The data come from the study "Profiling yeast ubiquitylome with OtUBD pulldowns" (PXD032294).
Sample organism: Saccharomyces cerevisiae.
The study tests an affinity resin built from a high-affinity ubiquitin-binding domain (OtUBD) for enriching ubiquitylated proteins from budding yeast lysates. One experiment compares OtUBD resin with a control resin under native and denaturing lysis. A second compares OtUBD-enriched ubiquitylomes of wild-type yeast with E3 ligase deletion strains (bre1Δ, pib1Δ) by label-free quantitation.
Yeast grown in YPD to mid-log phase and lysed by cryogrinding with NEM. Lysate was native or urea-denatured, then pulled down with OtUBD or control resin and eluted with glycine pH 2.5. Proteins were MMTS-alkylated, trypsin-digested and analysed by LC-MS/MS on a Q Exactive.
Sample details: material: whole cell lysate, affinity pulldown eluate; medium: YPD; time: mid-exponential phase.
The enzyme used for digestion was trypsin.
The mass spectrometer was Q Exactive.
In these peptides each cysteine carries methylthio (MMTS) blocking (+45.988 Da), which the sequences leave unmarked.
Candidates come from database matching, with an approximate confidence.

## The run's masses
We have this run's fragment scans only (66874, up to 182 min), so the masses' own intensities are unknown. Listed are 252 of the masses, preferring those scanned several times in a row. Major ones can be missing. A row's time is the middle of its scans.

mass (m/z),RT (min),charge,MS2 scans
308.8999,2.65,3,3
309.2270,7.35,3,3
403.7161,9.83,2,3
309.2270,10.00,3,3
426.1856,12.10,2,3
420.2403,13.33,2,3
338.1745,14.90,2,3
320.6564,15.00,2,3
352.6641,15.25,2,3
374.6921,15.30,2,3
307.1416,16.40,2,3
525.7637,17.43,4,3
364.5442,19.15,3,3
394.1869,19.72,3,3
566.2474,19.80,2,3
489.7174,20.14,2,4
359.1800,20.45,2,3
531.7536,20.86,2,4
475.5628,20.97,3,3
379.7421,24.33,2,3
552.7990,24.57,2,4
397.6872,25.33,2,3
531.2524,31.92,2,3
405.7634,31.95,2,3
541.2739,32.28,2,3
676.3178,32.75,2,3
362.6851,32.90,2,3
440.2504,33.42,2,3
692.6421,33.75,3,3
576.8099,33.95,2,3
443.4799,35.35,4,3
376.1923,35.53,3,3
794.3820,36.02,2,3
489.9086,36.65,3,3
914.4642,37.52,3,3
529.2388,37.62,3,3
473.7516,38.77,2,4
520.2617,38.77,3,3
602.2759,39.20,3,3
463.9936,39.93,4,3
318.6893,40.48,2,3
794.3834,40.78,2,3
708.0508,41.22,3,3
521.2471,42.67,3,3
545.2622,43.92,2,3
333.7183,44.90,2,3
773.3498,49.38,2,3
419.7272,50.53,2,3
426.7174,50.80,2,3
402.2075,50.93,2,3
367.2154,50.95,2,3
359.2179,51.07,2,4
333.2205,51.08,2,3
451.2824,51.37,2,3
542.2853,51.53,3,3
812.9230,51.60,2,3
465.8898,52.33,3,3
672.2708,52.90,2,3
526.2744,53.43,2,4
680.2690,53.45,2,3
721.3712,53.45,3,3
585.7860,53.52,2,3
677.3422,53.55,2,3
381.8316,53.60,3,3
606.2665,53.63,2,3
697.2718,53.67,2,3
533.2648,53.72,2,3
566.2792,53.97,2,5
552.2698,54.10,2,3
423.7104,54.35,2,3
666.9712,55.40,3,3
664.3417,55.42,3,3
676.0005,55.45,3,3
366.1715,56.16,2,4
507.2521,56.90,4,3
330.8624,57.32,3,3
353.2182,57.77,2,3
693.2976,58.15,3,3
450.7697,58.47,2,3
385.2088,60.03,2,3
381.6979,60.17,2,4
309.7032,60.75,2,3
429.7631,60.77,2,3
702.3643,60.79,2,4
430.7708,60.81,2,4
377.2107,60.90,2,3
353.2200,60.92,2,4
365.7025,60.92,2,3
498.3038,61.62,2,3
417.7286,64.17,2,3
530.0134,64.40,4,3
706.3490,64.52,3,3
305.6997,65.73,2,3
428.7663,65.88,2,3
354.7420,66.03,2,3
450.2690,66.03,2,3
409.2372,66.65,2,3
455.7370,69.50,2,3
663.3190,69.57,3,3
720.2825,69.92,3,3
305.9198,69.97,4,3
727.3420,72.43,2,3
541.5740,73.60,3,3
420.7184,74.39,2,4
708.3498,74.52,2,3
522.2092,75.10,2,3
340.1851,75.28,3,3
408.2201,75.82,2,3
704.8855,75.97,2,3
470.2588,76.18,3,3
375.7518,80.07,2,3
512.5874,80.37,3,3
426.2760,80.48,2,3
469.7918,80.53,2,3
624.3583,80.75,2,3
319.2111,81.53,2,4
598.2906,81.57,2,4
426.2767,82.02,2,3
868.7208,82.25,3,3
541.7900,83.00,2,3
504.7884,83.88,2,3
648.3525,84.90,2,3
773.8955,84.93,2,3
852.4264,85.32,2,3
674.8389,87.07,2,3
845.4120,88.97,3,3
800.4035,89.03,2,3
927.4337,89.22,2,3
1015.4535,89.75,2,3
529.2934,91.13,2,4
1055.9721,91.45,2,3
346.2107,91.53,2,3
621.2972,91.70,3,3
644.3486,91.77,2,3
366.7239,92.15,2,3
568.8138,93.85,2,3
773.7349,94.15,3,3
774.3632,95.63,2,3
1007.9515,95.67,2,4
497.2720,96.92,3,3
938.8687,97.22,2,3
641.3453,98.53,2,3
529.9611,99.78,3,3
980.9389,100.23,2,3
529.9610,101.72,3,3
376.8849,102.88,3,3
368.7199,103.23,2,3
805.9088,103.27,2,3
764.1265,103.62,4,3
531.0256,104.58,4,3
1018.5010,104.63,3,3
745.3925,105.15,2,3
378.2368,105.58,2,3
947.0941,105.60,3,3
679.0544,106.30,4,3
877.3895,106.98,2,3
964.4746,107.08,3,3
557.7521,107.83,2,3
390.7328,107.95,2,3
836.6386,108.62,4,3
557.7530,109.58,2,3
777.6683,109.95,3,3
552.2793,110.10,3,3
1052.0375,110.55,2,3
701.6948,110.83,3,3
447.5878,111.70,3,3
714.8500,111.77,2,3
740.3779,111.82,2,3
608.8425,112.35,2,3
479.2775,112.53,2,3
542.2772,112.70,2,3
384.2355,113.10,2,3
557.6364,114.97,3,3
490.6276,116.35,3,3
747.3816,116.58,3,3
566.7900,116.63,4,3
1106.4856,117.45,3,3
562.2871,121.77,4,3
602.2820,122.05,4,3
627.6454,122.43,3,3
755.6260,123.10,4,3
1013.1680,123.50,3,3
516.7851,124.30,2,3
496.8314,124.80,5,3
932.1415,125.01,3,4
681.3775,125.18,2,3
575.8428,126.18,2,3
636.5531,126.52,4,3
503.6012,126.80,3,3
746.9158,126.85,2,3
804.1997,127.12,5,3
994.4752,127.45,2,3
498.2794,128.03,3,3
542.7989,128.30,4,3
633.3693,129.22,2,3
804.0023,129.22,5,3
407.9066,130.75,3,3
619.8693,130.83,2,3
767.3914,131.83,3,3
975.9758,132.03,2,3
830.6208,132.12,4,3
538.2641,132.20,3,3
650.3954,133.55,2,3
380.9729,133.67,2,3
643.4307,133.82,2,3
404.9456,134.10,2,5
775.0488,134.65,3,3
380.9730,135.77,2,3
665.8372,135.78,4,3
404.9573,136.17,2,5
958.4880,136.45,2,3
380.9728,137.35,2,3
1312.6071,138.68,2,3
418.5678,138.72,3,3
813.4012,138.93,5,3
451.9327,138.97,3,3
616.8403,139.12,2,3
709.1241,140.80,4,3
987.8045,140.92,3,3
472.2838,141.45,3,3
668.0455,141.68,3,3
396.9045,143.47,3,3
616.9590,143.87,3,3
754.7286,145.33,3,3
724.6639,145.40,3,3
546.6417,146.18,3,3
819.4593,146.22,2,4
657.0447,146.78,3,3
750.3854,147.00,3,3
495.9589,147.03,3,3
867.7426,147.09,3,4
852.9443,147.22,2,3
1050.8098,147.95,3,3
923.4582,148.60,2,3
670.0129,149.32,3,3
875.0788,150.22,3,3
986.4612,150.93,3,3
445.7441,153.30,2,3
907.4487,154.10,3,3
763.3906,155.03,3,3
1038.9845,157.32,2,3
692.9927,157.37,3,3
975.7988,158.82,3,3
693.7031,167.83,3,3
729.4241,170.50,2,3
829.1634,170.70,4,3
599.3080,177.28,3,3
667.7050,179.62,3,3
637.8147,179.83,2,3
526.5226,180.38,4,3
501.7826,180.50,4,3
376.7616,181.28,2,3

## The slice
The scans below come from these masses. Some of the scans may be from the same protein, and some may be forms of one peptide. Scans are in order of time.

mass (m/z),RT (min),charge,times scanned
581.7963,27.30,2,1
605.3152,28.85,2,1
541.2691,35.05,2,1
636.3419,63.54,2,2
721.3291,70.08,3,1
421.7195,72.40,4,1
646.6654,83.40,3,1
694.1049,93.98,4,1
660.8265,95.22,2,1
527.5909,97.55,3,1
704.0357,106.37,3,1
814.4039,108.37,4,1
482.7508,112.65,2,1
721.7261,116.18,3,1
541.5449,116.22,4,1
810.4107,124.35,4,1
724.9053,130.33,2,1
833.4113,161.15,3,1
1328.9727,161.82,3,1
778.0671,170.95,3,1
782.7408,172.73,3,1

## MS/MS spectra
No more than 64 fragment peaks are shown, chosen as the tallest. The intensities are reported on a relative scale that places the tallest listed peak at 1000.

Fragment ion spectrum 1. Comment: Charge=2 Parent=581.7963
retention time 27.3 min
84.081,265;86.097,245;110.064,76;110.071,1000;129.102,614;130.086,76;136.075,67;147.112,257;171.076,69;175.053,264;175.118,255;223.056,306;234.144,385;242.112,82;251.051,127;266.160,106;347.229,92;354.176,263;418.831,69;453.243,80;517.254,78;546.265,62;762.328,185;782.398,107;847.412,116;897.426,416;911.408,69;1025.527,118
Match: HKDGTNYLSK (almost certain, 99%)
Protein: High-affinity hexose transporter HXT7 (HXT7, P39004) (or a close relative)
Identified fragments:
immonium K-NH3 84.081
immonium L/I 86.097
immonium H 110.071
y1-H2O 129.102
y1-NH3 130.086
immonium Y 136.075
y1 147.112
y2 234.144
b2 266.160
y3 347.229
y7 782.398
y8 897.426
y9 1025.527

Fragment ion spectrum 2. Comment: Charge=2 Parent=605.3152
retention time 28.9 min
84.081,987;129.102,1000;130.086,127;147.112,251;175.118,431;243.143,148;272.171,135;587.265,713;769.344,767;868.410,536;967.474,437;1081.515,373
Match: KNVVYTESNR (almost certain, 99%)
Protein: pH-response regulator protein palF/RIM8 (RIM8, P53179)
Identified fragments:
immonium K-NH3 84.081
y1 175.118
b2 243.143
y6 769.344
y7 868.410
y8 967.474
y9 1081.515

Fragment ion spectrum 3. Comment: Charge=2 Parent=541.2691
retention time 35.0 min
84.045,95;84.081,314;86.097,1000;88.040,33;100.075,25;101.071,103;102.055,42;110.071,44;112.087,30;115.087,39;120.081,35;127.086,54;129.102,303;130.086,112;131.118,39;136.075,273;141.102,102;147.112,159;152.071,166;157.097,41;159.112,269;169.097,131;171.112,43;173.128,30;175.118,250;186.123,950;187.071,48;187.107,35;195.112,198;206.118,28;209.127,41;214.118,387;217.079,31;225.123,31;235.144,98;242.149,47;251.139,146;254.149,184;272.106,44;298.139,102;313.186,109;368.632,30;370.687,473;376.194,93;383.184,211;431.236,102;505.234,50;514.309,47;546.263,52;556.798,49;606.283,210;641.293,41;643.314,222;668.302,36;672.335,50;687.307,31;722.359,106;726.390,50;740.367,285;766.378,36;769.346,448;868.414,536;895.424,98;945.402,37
Compared with scan 2, the neutral mass is about 128.09 Da lighter. Shared peaks include that scan's y1, y6 and y7.
Match: NVVYTESNR (almost certain, 99%)
Protein: pH-response regulator protein palF/RIM8 (RIM8, P53179)
Identified fragments:
immonium E-H2O 84.045
immonium E 102.055
immonium R-NH3 112.087
immonium Y 136.075
y1 175.118
a2 186.123
b2 214.118
b3 313.186
y3 376.194
y4 505.234
y5 606.283
y6 769.346
y7 868.414

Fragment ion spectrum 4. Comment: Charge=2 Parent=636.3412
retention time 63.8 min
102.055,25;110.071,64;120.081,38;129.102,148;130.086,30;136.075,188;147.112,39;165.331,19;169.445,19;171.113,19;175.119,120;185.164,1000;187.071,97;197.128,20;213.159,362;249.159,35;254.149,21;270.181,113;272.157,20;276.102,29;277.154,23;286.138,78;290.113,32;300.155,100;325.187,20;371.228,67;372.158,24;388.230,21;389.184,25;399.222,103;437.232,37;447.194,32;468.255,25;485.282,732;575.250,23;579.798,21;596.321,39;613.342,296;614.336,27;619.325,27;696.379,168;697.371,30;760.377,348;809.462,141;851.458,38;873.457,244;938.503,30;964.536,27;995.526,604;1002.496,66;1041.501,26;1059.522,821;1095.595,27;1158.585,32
Match: IVGELM[+15.9949]QPGGVR (almost certain, 99%)
Protein: Squalene epoxidase ERG1 (ERG1, P32476)
Identified fragments:
immonium E 102.055
y1 175.119
a2 185.164
int. GE 187.071
b2 213.159
b3 270.181
int. M[+15.9949]Q 276.102
int. VGE 286.138
int. GEL 300.155
a4 371.228
y4 388.230
int. LM[+15.9949]Q 389.184
b4 399.222
y8^2 437.232
y5-NH3 468.255
y5 485.282
y11^2 579.798
y6-NH3 596.321
y6 613.342
y7-CH4SO 696.379
y7 760.377
y8-CH4SO 809.462
y8 873.457
y9-CH4SO 938.503
y10-CH4SO 995.526
y9 1002.496
y10-H2O 1041.501
y10 1059.522
y11 1158.585

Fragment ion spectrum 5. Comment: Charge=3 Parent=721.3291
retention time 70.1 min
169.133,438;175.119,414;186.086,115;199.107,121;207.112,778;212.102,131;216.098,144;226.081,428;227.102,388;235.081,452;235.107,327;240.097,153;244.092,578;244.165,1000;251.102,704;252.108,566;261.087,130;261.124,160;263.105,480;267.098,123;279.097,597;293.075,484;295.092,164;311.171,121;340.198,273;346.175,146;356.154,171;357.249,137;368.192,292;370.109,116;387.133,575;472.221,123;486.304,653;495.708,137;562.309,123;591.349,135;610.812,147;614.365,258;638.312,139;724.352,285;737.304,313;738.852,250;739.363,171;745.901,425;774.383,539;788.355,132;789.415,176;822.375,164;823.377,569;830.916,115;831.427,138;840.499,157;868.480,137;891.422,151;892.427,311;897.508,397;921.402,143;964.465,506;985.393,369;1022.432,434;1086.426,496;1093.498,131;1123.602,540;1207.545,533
Match: no confident match

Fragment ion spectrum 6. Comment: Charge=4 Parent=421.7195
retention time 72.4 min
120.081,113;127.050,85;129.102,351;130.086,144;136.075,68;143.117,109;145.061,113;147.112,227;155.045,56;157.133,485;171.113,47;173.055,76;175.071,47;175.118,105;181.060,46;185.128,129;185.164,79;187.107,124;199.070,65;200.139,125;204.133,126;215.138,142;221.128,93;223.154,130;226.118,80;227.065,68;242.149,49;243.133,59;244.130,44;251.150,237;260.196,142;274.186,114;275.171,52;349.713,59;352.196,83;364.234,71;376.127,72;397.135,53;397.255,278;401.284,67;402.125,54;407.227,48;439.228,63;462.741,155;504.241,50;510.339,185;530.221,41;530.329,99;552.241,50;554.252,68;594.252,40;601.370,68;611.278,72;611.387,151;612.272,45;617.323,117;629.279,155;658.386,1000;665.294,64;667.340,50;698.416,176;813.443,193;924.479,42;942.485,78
Match: DGNDKVLEDSTIHIK (almost certain, 99%)
Protein: Squalene epoxidase ERG1 (ERG1, P32476)
Identified fragments:
y1-H2O 129.102
y1-NH3 130.086
a2 145.061
y1 147.112
b2-H2O 155.045
b2 173.055
y2 260.196
y6^2 349.713
int. TIH 352.196
int. IHI 364.234
y3 397.255
b4 402.125
y7^2 407.227
int. STIH 439.228
y8-H2O^2 462.741
y4 510.339
b5 530.221
b6-H2O 611.278
y5 611.387
y6 698.416
y7 813.443
y8-H2O 924.479
y8 942.485

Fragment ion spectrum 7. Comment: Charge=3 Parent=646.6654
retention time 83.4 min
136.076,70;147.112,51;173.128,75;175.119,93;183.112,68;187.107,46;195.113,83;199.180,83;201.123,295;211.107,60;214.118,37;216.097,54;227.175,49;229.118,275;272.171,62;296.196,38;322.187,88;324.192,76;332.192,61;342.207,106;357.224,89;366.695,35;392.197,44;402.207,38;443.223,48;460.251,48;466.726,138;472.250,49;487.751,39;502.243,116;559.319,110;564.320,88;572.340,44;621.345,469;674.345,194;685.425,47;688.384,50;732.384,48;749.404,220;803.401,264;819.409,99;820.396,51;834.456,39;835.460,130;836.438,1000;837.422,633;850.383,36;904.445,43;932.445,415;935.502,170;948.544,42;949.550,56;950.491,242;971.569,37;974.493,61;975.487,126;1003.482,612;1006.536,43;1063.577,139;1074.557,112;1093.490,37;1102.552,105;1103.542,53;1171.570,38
Match: SLRPSFDEAVSQGK[+114.0429]FR (highly likely, 90%)
Protein: Squalene epoxidase ERG1 (ERG1, P32476)
Identified fragments:
a2 173.128
y1 175.119
b2-H2O 183.112
int. VS 187.107
b2 201.123
int. SQ 216.097
y2 322.187
b3 357.224
y5-NH3^2 366.695
b7^2 402.207
b8^2 466.726
b9^2 502.243
y3 564.320
y4 621.345
y5-NH3 732.384
y5 749.404
b7 803.401
y6-NH3 819.409
y6 836.438
a8 904.445
b8 932.445
y7 935.502
a9 975.487
b9 1003.482
y8 1006.536
a10 1074.557
b10 1102.552
b11-H2O 1171.570

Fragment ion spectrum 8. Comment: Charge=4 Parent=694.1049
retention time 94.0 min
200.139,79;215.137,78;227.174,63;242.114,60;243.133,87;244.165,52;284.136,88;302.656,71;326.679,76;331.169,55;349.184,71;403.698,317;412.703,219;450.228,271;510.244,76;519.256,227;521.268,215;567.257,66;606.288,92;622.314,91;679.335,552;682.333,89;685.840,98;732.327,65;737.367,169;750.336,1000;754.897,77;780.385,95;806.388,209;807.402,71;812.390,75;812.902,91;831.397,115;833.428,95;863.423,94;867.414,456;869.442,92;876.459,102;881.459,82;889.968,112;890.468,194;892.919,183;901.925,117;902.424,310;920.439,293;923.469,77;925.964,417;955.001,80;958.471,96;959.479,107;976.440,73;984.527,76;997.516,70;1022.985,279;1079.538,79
Match: SRHEGLGSVNLDRPFLQSTGTATSSR (almost certain, 99%)
Protein: Osmosensing histidine protein kinase SLN1 (SLN1, P39928)
Identified fragments:
b5^2 284.136
y6-H2O^2 302.656
y3-H2O 331.169
y3 349.184
b8-H2O^2 403.698
b8^2 412.703
y4 450.228
b4 510.244
b10^2 519.256
y5 521.268
b5 567.257
y6 622.314
y7 679.335
b7 737.367
y14^2 754.897
y8 780.385
b8-H2O 806.388
b15^2 833.428
y9 867.414
b16-NH3^2 881.459
b16^2 889.968
b16^2 M+1 890.468
b9 923.469
y17^2 925.964
b18^2 997.516

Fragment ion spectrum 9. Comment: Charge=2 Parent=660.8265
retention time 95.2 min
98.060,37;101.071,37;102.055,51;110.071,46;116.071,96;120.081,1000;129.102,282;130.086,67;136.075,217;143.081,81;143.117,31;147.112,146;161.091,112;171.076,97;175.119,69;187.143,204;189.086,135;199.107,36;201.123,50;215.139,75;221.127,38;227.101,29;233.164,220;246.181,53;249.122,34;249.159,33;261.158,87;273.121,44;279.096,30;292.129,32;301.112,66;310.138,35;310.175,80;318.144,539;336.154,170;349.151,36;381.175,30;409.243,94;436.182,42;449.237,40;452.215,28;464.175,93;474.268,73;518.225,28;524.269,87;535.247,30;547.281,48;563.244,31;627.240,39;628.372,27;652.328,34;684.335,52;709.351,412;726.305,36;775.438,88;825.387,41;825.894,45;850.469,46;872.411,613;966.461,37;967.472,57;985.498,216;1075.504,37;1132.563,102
Match: STFLYGQDYVK (almost certain, 99%)
Protein: pH-response regulator protein palF/RIM8 (RIM8, P53179)
Identified fragments:
immonium Q 101.071
immonium F 120.081
y1-H2O 129.102
y1-NH3 130.086
immonium Y 136.075
y1 147.112
a2 161.091
b2-H2O 171.076
b2 189.086
int. TF-CO 221.127
int. FL-CO 233.164
y2 246.181
int. TF 249.122
int. FL 261.158
int. DY 279.096
int. GQD 301.112
b3-H2O 318.144
b3 336.154
int. YGQ 349.151
y3 409.243
b4 449.237
int. YGQD 464.175
y4 524.269
y5 652.328
y6 709.351
y7 872.411
y8 985.498
y9 1132.563

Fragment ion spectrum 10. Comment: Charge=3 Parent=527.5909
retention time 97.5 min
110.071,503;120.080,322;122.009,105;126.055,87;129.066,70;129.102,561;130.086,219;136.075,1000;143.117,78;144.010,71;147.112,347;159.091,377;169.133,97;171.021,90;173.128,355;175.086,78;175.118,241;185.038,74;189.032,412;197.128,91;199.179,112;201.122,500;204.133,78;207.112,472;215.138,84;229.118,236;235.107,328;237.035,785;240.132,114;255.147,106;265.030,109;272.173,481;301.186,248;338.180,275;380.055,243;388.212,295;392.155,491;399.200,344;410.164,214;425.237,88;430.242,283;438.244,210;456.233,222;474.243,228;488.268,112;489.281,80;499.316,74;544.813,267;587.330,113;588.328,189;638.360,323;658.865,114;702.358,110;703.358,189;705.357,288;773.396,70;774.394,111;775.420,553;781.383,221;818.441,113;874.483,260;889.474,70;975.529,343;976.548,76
Match: DCDIITVHSLHGPK (almost certain, 99%)
Protein: Prephenate dehydrogenase [NADP(+)] (TYR1, P20049)
Identified fragments:
immonium H 110.071
y1-H2O 129.102
y1-NH3 130.086
y1 147.112
a2 237.035
b2 265.030
y3 301.186
int. TVH 338.180
b3 380.055
y7^2 388.212
y4 438.244
y9^2 488.268
y10^2 544.813
y6 638.360
y12^2 658.865
y7 775.420
y8 874.483
y9 975.529

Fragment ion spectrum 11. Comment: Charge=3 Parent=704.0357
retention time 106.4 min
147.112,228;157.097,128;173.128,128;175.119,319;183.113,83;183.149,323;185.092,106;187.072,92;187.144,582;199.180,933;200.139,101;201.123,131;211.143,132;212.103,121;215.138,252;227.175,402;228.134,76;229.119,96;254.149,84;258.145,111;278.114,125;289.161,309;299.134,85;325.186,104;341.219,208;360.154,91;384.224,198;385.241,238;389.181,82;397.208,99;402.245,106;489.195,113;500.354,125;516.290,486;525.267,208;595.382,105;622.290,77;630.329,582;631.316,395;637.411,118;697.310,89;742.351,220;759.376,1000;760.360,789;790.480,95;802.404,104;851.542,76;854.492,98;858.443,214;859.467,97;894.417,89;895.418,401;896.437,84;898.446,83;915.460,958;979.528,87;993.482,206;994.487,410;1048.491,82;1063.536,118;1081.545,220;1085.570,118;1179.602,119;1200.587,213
Match: IIGTPIGEQN[+0.9840]GLGVENNINR picked at isotope +1 (highly likely, 90%)
Protein: pH-response regulator protein palF/RIM8 (RIM8, P53179)
Identified fragments:
int. GV 157.097
y1 175.119
int. PI-CO 183.149
int. GE 187.072
a2 199.180
int. NI-CO 200.139
int. VE-CO 201.123
int. PI 211.143
b2 227.175
int. NI 228.134
int. VE 229.119
y2 289.161
b4 385.241
int. PIGE 397.208
y3 402.245
y4 516.290
int. PIGEQ 525.267
b6 595.382
y5 630.329
y6-NH3 742.351
y6 759.376
y7 858.443
y8-NH3 898.446
y8 915.460
b11-H2O 1063.536
b11 1081.545
y10 1085.570
y11 1200.587

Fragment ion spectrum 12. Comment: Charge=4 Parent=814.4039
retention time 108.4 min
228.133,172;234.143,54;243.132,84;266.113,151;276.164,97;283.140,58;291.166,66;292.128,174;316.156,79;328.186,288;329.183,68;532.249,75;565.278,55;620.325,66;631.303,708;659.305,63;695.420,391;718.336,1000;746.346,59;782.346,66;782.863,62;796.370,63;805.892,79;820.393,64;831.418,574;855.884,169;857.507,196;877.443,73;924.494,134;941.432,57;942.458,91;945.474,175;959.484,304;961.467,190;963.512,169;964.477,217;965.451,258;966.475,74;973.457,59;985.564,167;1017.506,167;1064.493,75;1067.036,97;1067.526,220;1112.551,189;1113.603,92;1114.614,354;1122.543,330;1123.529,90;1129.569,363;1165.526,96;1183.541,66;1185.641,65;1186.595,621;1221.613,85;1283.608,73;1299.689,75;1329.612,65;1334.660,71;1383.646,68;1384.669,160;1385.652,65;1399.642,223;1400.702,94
Match: NPAPMHGHVILGSDHM[+15.9949]PILVYQISPEETR (about even, 50%); NPAPM[+15.9949]HGHVILGSDHMPILVYQISPEETR (about even, 40%)
The peaks do not settle the modification site.
Protein: Squalene epoxidase ERG1 (ERG1, P32476)
Identified fragments (first sequence):
b3-NH3 266.113
y2 276.164
b3 283.140
y5^2 316.156
int. QIS 329.183
y5 631.303
int. PMHGHV 659.305
y6 718.336
y7 831.418
b16^2 855.884
b9 941.432
y8-NH3 942.458
y8 959.484
b19^2 1017.506
b20^2 1067.036
y9 1122.543
y10 1221.613

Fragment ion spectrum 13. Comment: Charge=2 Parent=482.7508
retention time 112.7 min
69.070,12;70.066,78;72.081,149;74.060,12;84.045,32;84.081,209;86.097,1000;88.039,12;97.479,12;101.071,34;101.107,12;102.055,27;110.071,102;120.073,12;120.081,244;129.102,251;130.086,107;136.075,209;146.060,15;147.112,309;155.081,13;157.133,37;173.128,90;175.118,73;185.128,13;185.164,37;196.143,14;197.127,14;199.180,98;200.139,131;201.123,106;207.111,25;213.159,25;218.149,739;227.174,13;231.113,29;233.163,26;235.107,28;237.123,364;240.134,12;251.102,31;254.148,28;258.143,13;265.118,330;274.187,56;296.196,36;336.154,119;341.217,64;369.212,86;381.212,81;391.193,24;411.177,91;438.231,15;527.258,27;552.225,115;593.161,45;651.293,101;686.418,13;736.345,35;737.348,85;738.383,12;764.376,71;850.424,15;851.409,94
Match: LSLVCEVR (almost certain, 99%)
Protein: pH-response regulator protein palF/RIM8 (RIM8, P53179)
Identified fragments:
immonium V 72.081
immonium E-H2O 84.045
immonium L/I 86.097
immonium E 102.055
a2 173.128
y1 175.118
b2 201.123
y2 274.187
b3-H2O 296.196
y4 552.225
y5 651.293
y6 764.376
y7 851.409

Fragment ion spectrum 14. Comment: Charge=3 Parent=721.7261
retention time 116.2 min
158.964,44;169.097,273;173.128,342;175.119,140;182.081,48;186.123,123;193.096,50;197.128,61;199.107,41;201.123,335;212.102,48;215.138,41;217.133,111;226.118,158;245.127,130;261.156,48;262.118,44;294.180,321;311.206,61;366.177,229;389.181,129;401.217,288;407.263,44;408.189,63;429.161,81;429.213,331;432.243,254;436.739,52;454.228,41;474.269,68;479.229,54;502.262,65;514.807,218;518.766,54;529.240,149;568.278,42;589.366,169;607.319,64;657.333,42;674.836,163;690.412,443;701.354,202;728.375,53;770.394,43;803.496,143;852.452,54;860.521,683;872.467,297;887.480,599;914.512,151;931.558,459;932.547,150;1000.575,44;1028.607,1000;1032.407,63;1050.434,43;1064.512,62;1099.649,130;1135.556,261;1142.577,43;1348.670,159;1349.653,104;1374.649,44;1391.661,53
Match: IDHYKPFYAPAGLTTTLVR (almost certain, 99%)
Protein: pH-response regulator protein palF/RIM8 (RIM8, P53179)
Identified fragments:
int. AP 169.097
y1 175.119
int. LT-H2O 197.128
a2 201.123
int. LT 215.138
int. PF-CO 217.133
int. PAG 226.118
int. PF 245.127
b3 366.177
int. PFY 408.189
int. PFYA 479.229
y10^2 514.807
b4 529.240
b9^2 568.278
y5 589.366
b5 657.333
y6 690.412
b13-H2O^2 728.375
y7 803.496
y8 860.521
y9 931.558
y10 1028.607
b8 1064.512
y11 1099.649
b9 1135.556

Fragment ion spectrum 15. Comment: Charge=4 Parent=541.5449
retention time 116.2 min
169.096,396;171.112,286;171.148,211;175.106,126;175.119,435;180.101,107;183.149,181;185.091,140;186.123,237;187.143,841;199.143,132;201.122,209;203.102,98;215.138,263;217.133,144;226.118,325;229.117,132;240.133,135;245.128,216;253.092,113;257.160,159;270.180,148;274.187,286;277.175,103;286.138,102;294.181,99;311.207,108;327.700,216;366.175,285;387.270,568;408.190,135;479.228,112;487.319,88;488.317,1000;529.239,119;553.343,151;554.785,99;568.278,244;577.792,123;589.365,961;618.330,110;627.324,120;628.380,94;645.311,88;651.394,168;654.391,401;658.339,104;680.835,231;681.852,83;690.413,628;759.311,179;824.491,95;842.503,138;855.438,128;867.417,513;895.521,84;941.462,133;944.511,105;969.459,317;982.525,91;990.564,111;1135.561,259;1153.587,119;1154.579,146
The same neutral mass as scan 14, in a different charge state and at about the same time. Shared peaks include that scan's b3, b4, b9, b9^2, y1, y5 and y6.
Match: IDHYKPFYAPAGLTTTLVR (almost certain, 99%)
Protein: pH-response regulator protein palF/RIM8 (RIM8, P53179)
Identified fragments:
y1 175.119
a2 201.122
int. PAG 226.118
b2 229.117
int. APA 240.133
y2-NH3 257.160
y2 274.187
b3 366.175
y3 387.270
int. PFY 408.190
int. PFYA 479.228
y4 488.317
b4 529.239
b9^2 568.278
y5 589.365
b12^2 680.835
y6 690.413
y8-H2O 842.503
b9 1135.561

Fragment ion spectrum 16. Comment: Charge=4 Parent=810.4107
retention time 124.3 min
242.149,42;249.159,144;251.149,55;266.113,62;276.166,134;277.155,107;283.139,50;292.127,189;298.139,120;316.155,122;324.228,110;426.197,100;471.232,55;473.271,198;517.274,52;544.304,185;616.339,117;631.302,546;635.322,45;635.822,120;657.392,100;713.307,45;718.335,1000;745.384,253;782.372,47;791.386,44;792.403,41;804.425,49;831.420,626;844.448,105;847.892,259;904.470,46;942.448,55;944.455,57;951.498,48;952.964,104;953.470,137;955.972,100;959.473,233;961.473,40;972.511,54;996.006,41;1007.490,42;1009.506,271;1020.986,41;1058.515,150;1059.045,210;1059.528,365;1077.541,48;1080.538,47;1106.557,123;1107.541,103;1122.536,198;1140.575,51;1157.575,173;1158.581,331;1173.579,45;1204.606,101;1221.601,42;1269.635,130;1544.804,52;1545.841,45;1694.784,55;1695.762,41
Match: NPAPMHGHVILGSDHMPILVYQISPEETR (highly likely, 90%)
Protein: Squalene epoxidase ERG1 (ERG1, P32476)
Identified fragments:
int. QI 242.149
b3-NH3 266.113
y2 276.166
b3 283.139
int. YQ 292.127
y5^2 316.155
int. PIL 324.228
b9^2 471.232
y5 631.302
y6 718.335
b15^2 782.372
y7 831.420
b16^2 847.892
y8-NH3 942.448
b18-NH3^2 944.455
b18^2 952.964
b18^2 M+1 953.470
y16-NH3^2 955.972
y8 959.473
b19^2 1009.506
b20^2 1059.045
y9 1122.536
b21^2 1140.575
b22^2 1204.606
y10 1221.601
y13 1544.804
b16 1694.784

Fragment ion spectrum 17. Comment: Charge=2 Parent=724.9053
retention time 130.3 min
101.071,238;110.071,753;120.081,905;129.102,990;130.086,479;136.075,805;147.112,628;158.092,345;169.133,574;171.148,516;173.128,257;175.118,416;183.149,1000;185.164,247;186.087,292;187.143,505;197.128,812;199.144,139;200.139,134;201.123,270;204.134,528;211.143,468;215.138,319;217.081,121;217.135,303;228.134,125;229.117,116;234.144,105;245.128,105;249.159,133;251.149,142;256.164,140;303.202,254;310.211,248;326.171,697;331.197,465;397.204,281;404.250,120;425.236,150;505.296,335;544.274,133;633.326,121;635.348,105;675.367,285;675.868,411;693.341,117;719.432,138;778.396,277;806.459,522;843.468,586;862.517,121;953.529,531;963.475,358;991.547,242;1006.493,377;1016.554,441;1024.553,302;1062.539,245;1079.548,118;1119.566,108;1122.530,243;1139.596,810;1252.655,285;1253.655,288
Match: VPLDAFSTLTTVGK (almost certain, 99%)
Protein: pH-response regulator protein palF/RIM8 (RIM8, P53179)
Identified fragments:
immonium F 120.081
y1-H2O 129.102
y1-NH3 130.086
y1 147.112
a2 169.133
b2 197.128
y2 204.134
y3 303.202
b3 310.211
int. PLD 326.171
int. PLDA 397.204
y4 404.250
b4 425.236
y5 505.296
int. PLDAF 544.274
y13^2 675.367
y13^2 M+1 675.868
y7 719.432
y8 806.459
y9 953.529
y11 1139.596

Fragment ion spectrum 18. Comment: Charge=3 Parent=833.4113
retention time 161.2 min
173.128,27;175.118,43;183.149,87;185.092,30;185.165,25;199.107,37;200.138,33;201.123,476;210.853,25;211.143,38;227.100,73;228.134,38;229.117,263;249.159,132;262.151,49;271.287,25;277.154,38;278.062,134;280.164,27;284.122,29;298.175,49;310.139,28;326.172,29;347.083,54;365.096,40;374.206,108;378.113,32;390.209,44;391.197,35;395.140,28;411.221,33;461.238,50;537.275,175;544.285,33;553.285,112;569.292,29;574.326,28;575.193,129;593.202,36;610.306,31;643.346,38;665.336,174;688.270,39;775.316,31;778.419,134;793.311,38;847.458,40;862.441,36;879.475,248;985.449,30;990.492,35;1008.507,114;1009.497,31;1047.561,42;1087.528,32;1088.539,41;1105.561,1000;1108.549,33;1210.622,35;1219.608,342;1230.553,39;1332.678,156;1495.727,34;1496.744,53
Match: DICQSISPIYINPETLQFQSR (highly likely, 90%)
Protein: pH-response regulator protein palF/RIM8 (RIM8, P53179)
Identified fragments:
y1 175.118
int. PI-CO 183.149
int. SP 185.092
int. PE-CO 199.107
int. IN-CO 200.138
a2 201.123
int. PI 211.143
int. PE 227.100
int. IN 228.134
b2 229.117
int. IY-CO 249.159
y2 262.151
int. IY 277.154
int. CQ 278.062
int. ISP-H2O 280.164
int. ISP 298.175
int. CQS-H2O 347.083
int. CQS 365.096
int. PIY 374.206
b3 378.113
y3 390.209
int. YIN 391.197
int. SPIY 461.238
y4 537.275
y9-H2O^2 544.285
y9^2 553.285
int. PETLQ 569.292
b5-H2O 575.193
b5 593.202
y10^2 610.306
y5 665.336
b6-H2O 688.270
b7-H2O 775.316
y6 778.419
b7 793.311
y7-NH3 862.441
y7 879.475
b9-H2O 985.449
y8-H2O 990.492
y8 1008.507
y9-NH3 1088.539
y9 1105.561
y10 1219.608
y11 1332.678

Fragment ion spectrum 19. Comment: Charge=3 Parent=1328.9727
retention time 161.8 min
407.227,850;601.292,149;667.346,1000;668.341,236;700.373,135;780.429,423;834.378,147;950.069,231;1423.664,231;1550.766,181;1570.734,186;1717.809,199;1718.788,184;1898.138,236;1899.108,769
Match: SLGM[+15.9949]IQSINNIEAYPVTGYTVFFN[+0.9840]GEQVDIPYPYK (about even, 55%)
Protein: Squalene epoxidase ERG1 (ERG1, P32476), if the peptide is right
Identified fragments:
y3 407.227
y5 667.346
y6 780.429
y12 1423.664
b14 1550.766
y13 1570.734
y14 1717.809

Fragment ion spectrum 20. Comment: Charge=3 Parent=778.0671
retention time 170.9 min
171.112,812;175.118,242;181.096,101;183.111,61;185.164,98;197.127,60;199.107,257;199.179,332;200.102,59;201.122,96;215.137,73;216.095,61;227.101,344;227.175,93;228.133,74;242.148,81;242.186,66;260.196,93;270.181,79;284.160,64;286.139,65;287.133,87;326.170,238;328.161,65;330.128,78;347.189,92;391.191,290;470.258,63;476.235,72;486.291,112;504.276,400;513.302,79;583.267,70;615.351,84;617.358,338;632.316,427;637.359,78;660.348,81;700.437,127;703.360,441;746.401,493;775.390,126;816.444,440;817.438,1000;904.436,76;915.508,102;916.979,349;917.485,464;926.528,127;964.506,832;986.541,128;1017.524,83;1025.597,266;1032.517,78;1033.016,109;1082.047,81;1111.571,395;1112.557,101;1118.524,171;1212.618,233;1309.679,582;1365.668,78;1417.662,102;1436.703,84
Match: VAVDDPSVLAEVEAVLAGVEAEK with a sodium ion in place of a proton (+21.982 Da); the site is not settled (highly likely, 90%)
Protein: High-affinity hexose transporter HXT7 (HXT7, P39004) (or a close relative)
Identified fragments:
b2 171.112
int. AGV 228.133
int. LAG 242.148
a3 242.186
b3 270.181
int. PSV 284.160
int. AVD 286.139
int. VDD 330.128
y3 347.189
y4 476.235
y6 632.316
y7 703.360
y15^2 775.390
y8 816.444
y9 915.508
y18^2 916.979
y18^2 M+1 917.485
y10 986.541
b11 1118.524
y13 1365.668
b14 1417.662
y14 1436.703

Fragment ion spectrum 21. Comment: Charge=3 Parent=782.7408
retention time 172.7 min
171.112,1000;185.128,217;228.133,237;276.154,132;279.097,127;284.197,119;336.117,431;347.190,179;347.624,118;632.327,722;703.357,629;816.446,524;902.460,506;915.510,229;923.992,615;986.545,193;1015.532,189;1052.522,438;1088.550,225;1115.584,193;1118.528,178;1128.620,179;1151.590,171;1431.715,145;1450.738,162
Match: VAVDDPSVLAEVEAVLAGIEAEK with a sodium ion in place of a proton (+21.982 Da); the site is not settled (about even, 40%)
Protein: a variant or close relative of High-affinity hexose transporter HXT7 (HXT7, P39004), if the peptide is right
Identified fragments:
b2 171.112
y2 276.154
int. VLA 284.197
y3 347.190
y18^2 923.992
y21^2 1088.550
y11 1151.590
y14 1450.738

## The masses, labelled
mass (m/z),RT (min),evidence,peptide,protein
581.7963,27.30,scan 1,HKDGTNYLSK,HXT7 (or a close relative)
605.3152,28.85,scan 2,KNVVYTESNR,RIM8
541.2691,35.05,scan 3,NVVYTESNR,RIM8
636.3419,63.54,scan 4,IVGELM[+15.9949]QPGGVR,ERG1
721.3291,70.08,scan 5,unknown,-
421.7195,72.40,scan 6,DGNDKVLEDSTIHIK,ERG1
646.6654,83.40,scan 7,SLRPSFDEAVSQGK[+114.0429]FR,ERG1
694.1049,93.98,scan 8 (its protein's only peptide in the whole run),SRHEGLGSVNLDRPFLQSTGTATSSR,SLN1 (rests on one peptide)
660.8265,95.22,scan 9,STFLYGQDYVK,RIM8
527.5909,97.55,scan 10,DCDIITVHSLHGPK,TYR1
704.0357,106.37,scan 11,IIGTPIGEQN[+0.9840]GLGVENNINR picked at isotope +1,RIM8
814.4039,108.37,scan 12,NPAPMHGHVILGSDHM[+15.9949]PILVYQISPEETR (site uncertain),ERG1
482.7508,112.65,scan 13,LSLVCEVR,RIM8
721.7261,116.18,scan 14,IDHYKPFYAPAGLTTTLVR,RIM8
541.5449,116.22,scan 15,IDHYKPFYAPAGLTTTLVR,RIM8
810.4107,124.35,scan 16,NPAPMHGHVILGSDHMPILVYQISPEETR,ERG1
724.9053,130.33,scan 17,VPLDAFSTLTTVGK,RIM8
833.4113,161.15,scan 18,DICQSISPIYINPETLQFQSR,RIM8
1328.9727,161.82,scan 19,SLGM[+15.9949]IQSINNIEAYPVTGYTVFFN[+0.9840]GEQVDIPYPYK (uncertain),"ERG1, if the peptide is right"
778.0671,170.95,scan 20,VAVDDPSVLAEVEAVLAGVEAEK with a sodium ion in place of a proton (+21.982 Da); the site is not settled,HXT7 (or a close relative)
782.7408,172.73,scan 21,"VAVDDPSVLAEVEAVLAGIEAEK and a sodium ion in place of a proton (+21.982 Da), position not fixed by the fragments (only a guess)","a variant or close relative of HXT7, if the peptide is right"

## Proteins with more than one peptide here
- Scans 1 and 20: 2 peptides of High-affinity hexose transporter HXT7 (HXT7, P39004). These scans cover residues 103-112 and 282-304 of its 570 residues. Each could also come from a close relative. Scan 21 may belong here too.
- Scans 2, 3, 9, 11, 13, 14, 15, 17 and 18: 8 peptides of pH-response regulator protein palF/RIM8 (RIM8, P53179). These scans cover residues 75-82, 103-113, 286-304, 323-343, 348-361 and 378-407 of its 542 residues.
- Scans 4, 6, 7, 12 and 16: 4 peptides of Squalene epoxidase ERG1 (ERG1, P32476). These scans cover residues 57-68, 121-135, 241-269 and 298-313 of its 496 residues. Scan 19 may belong here too.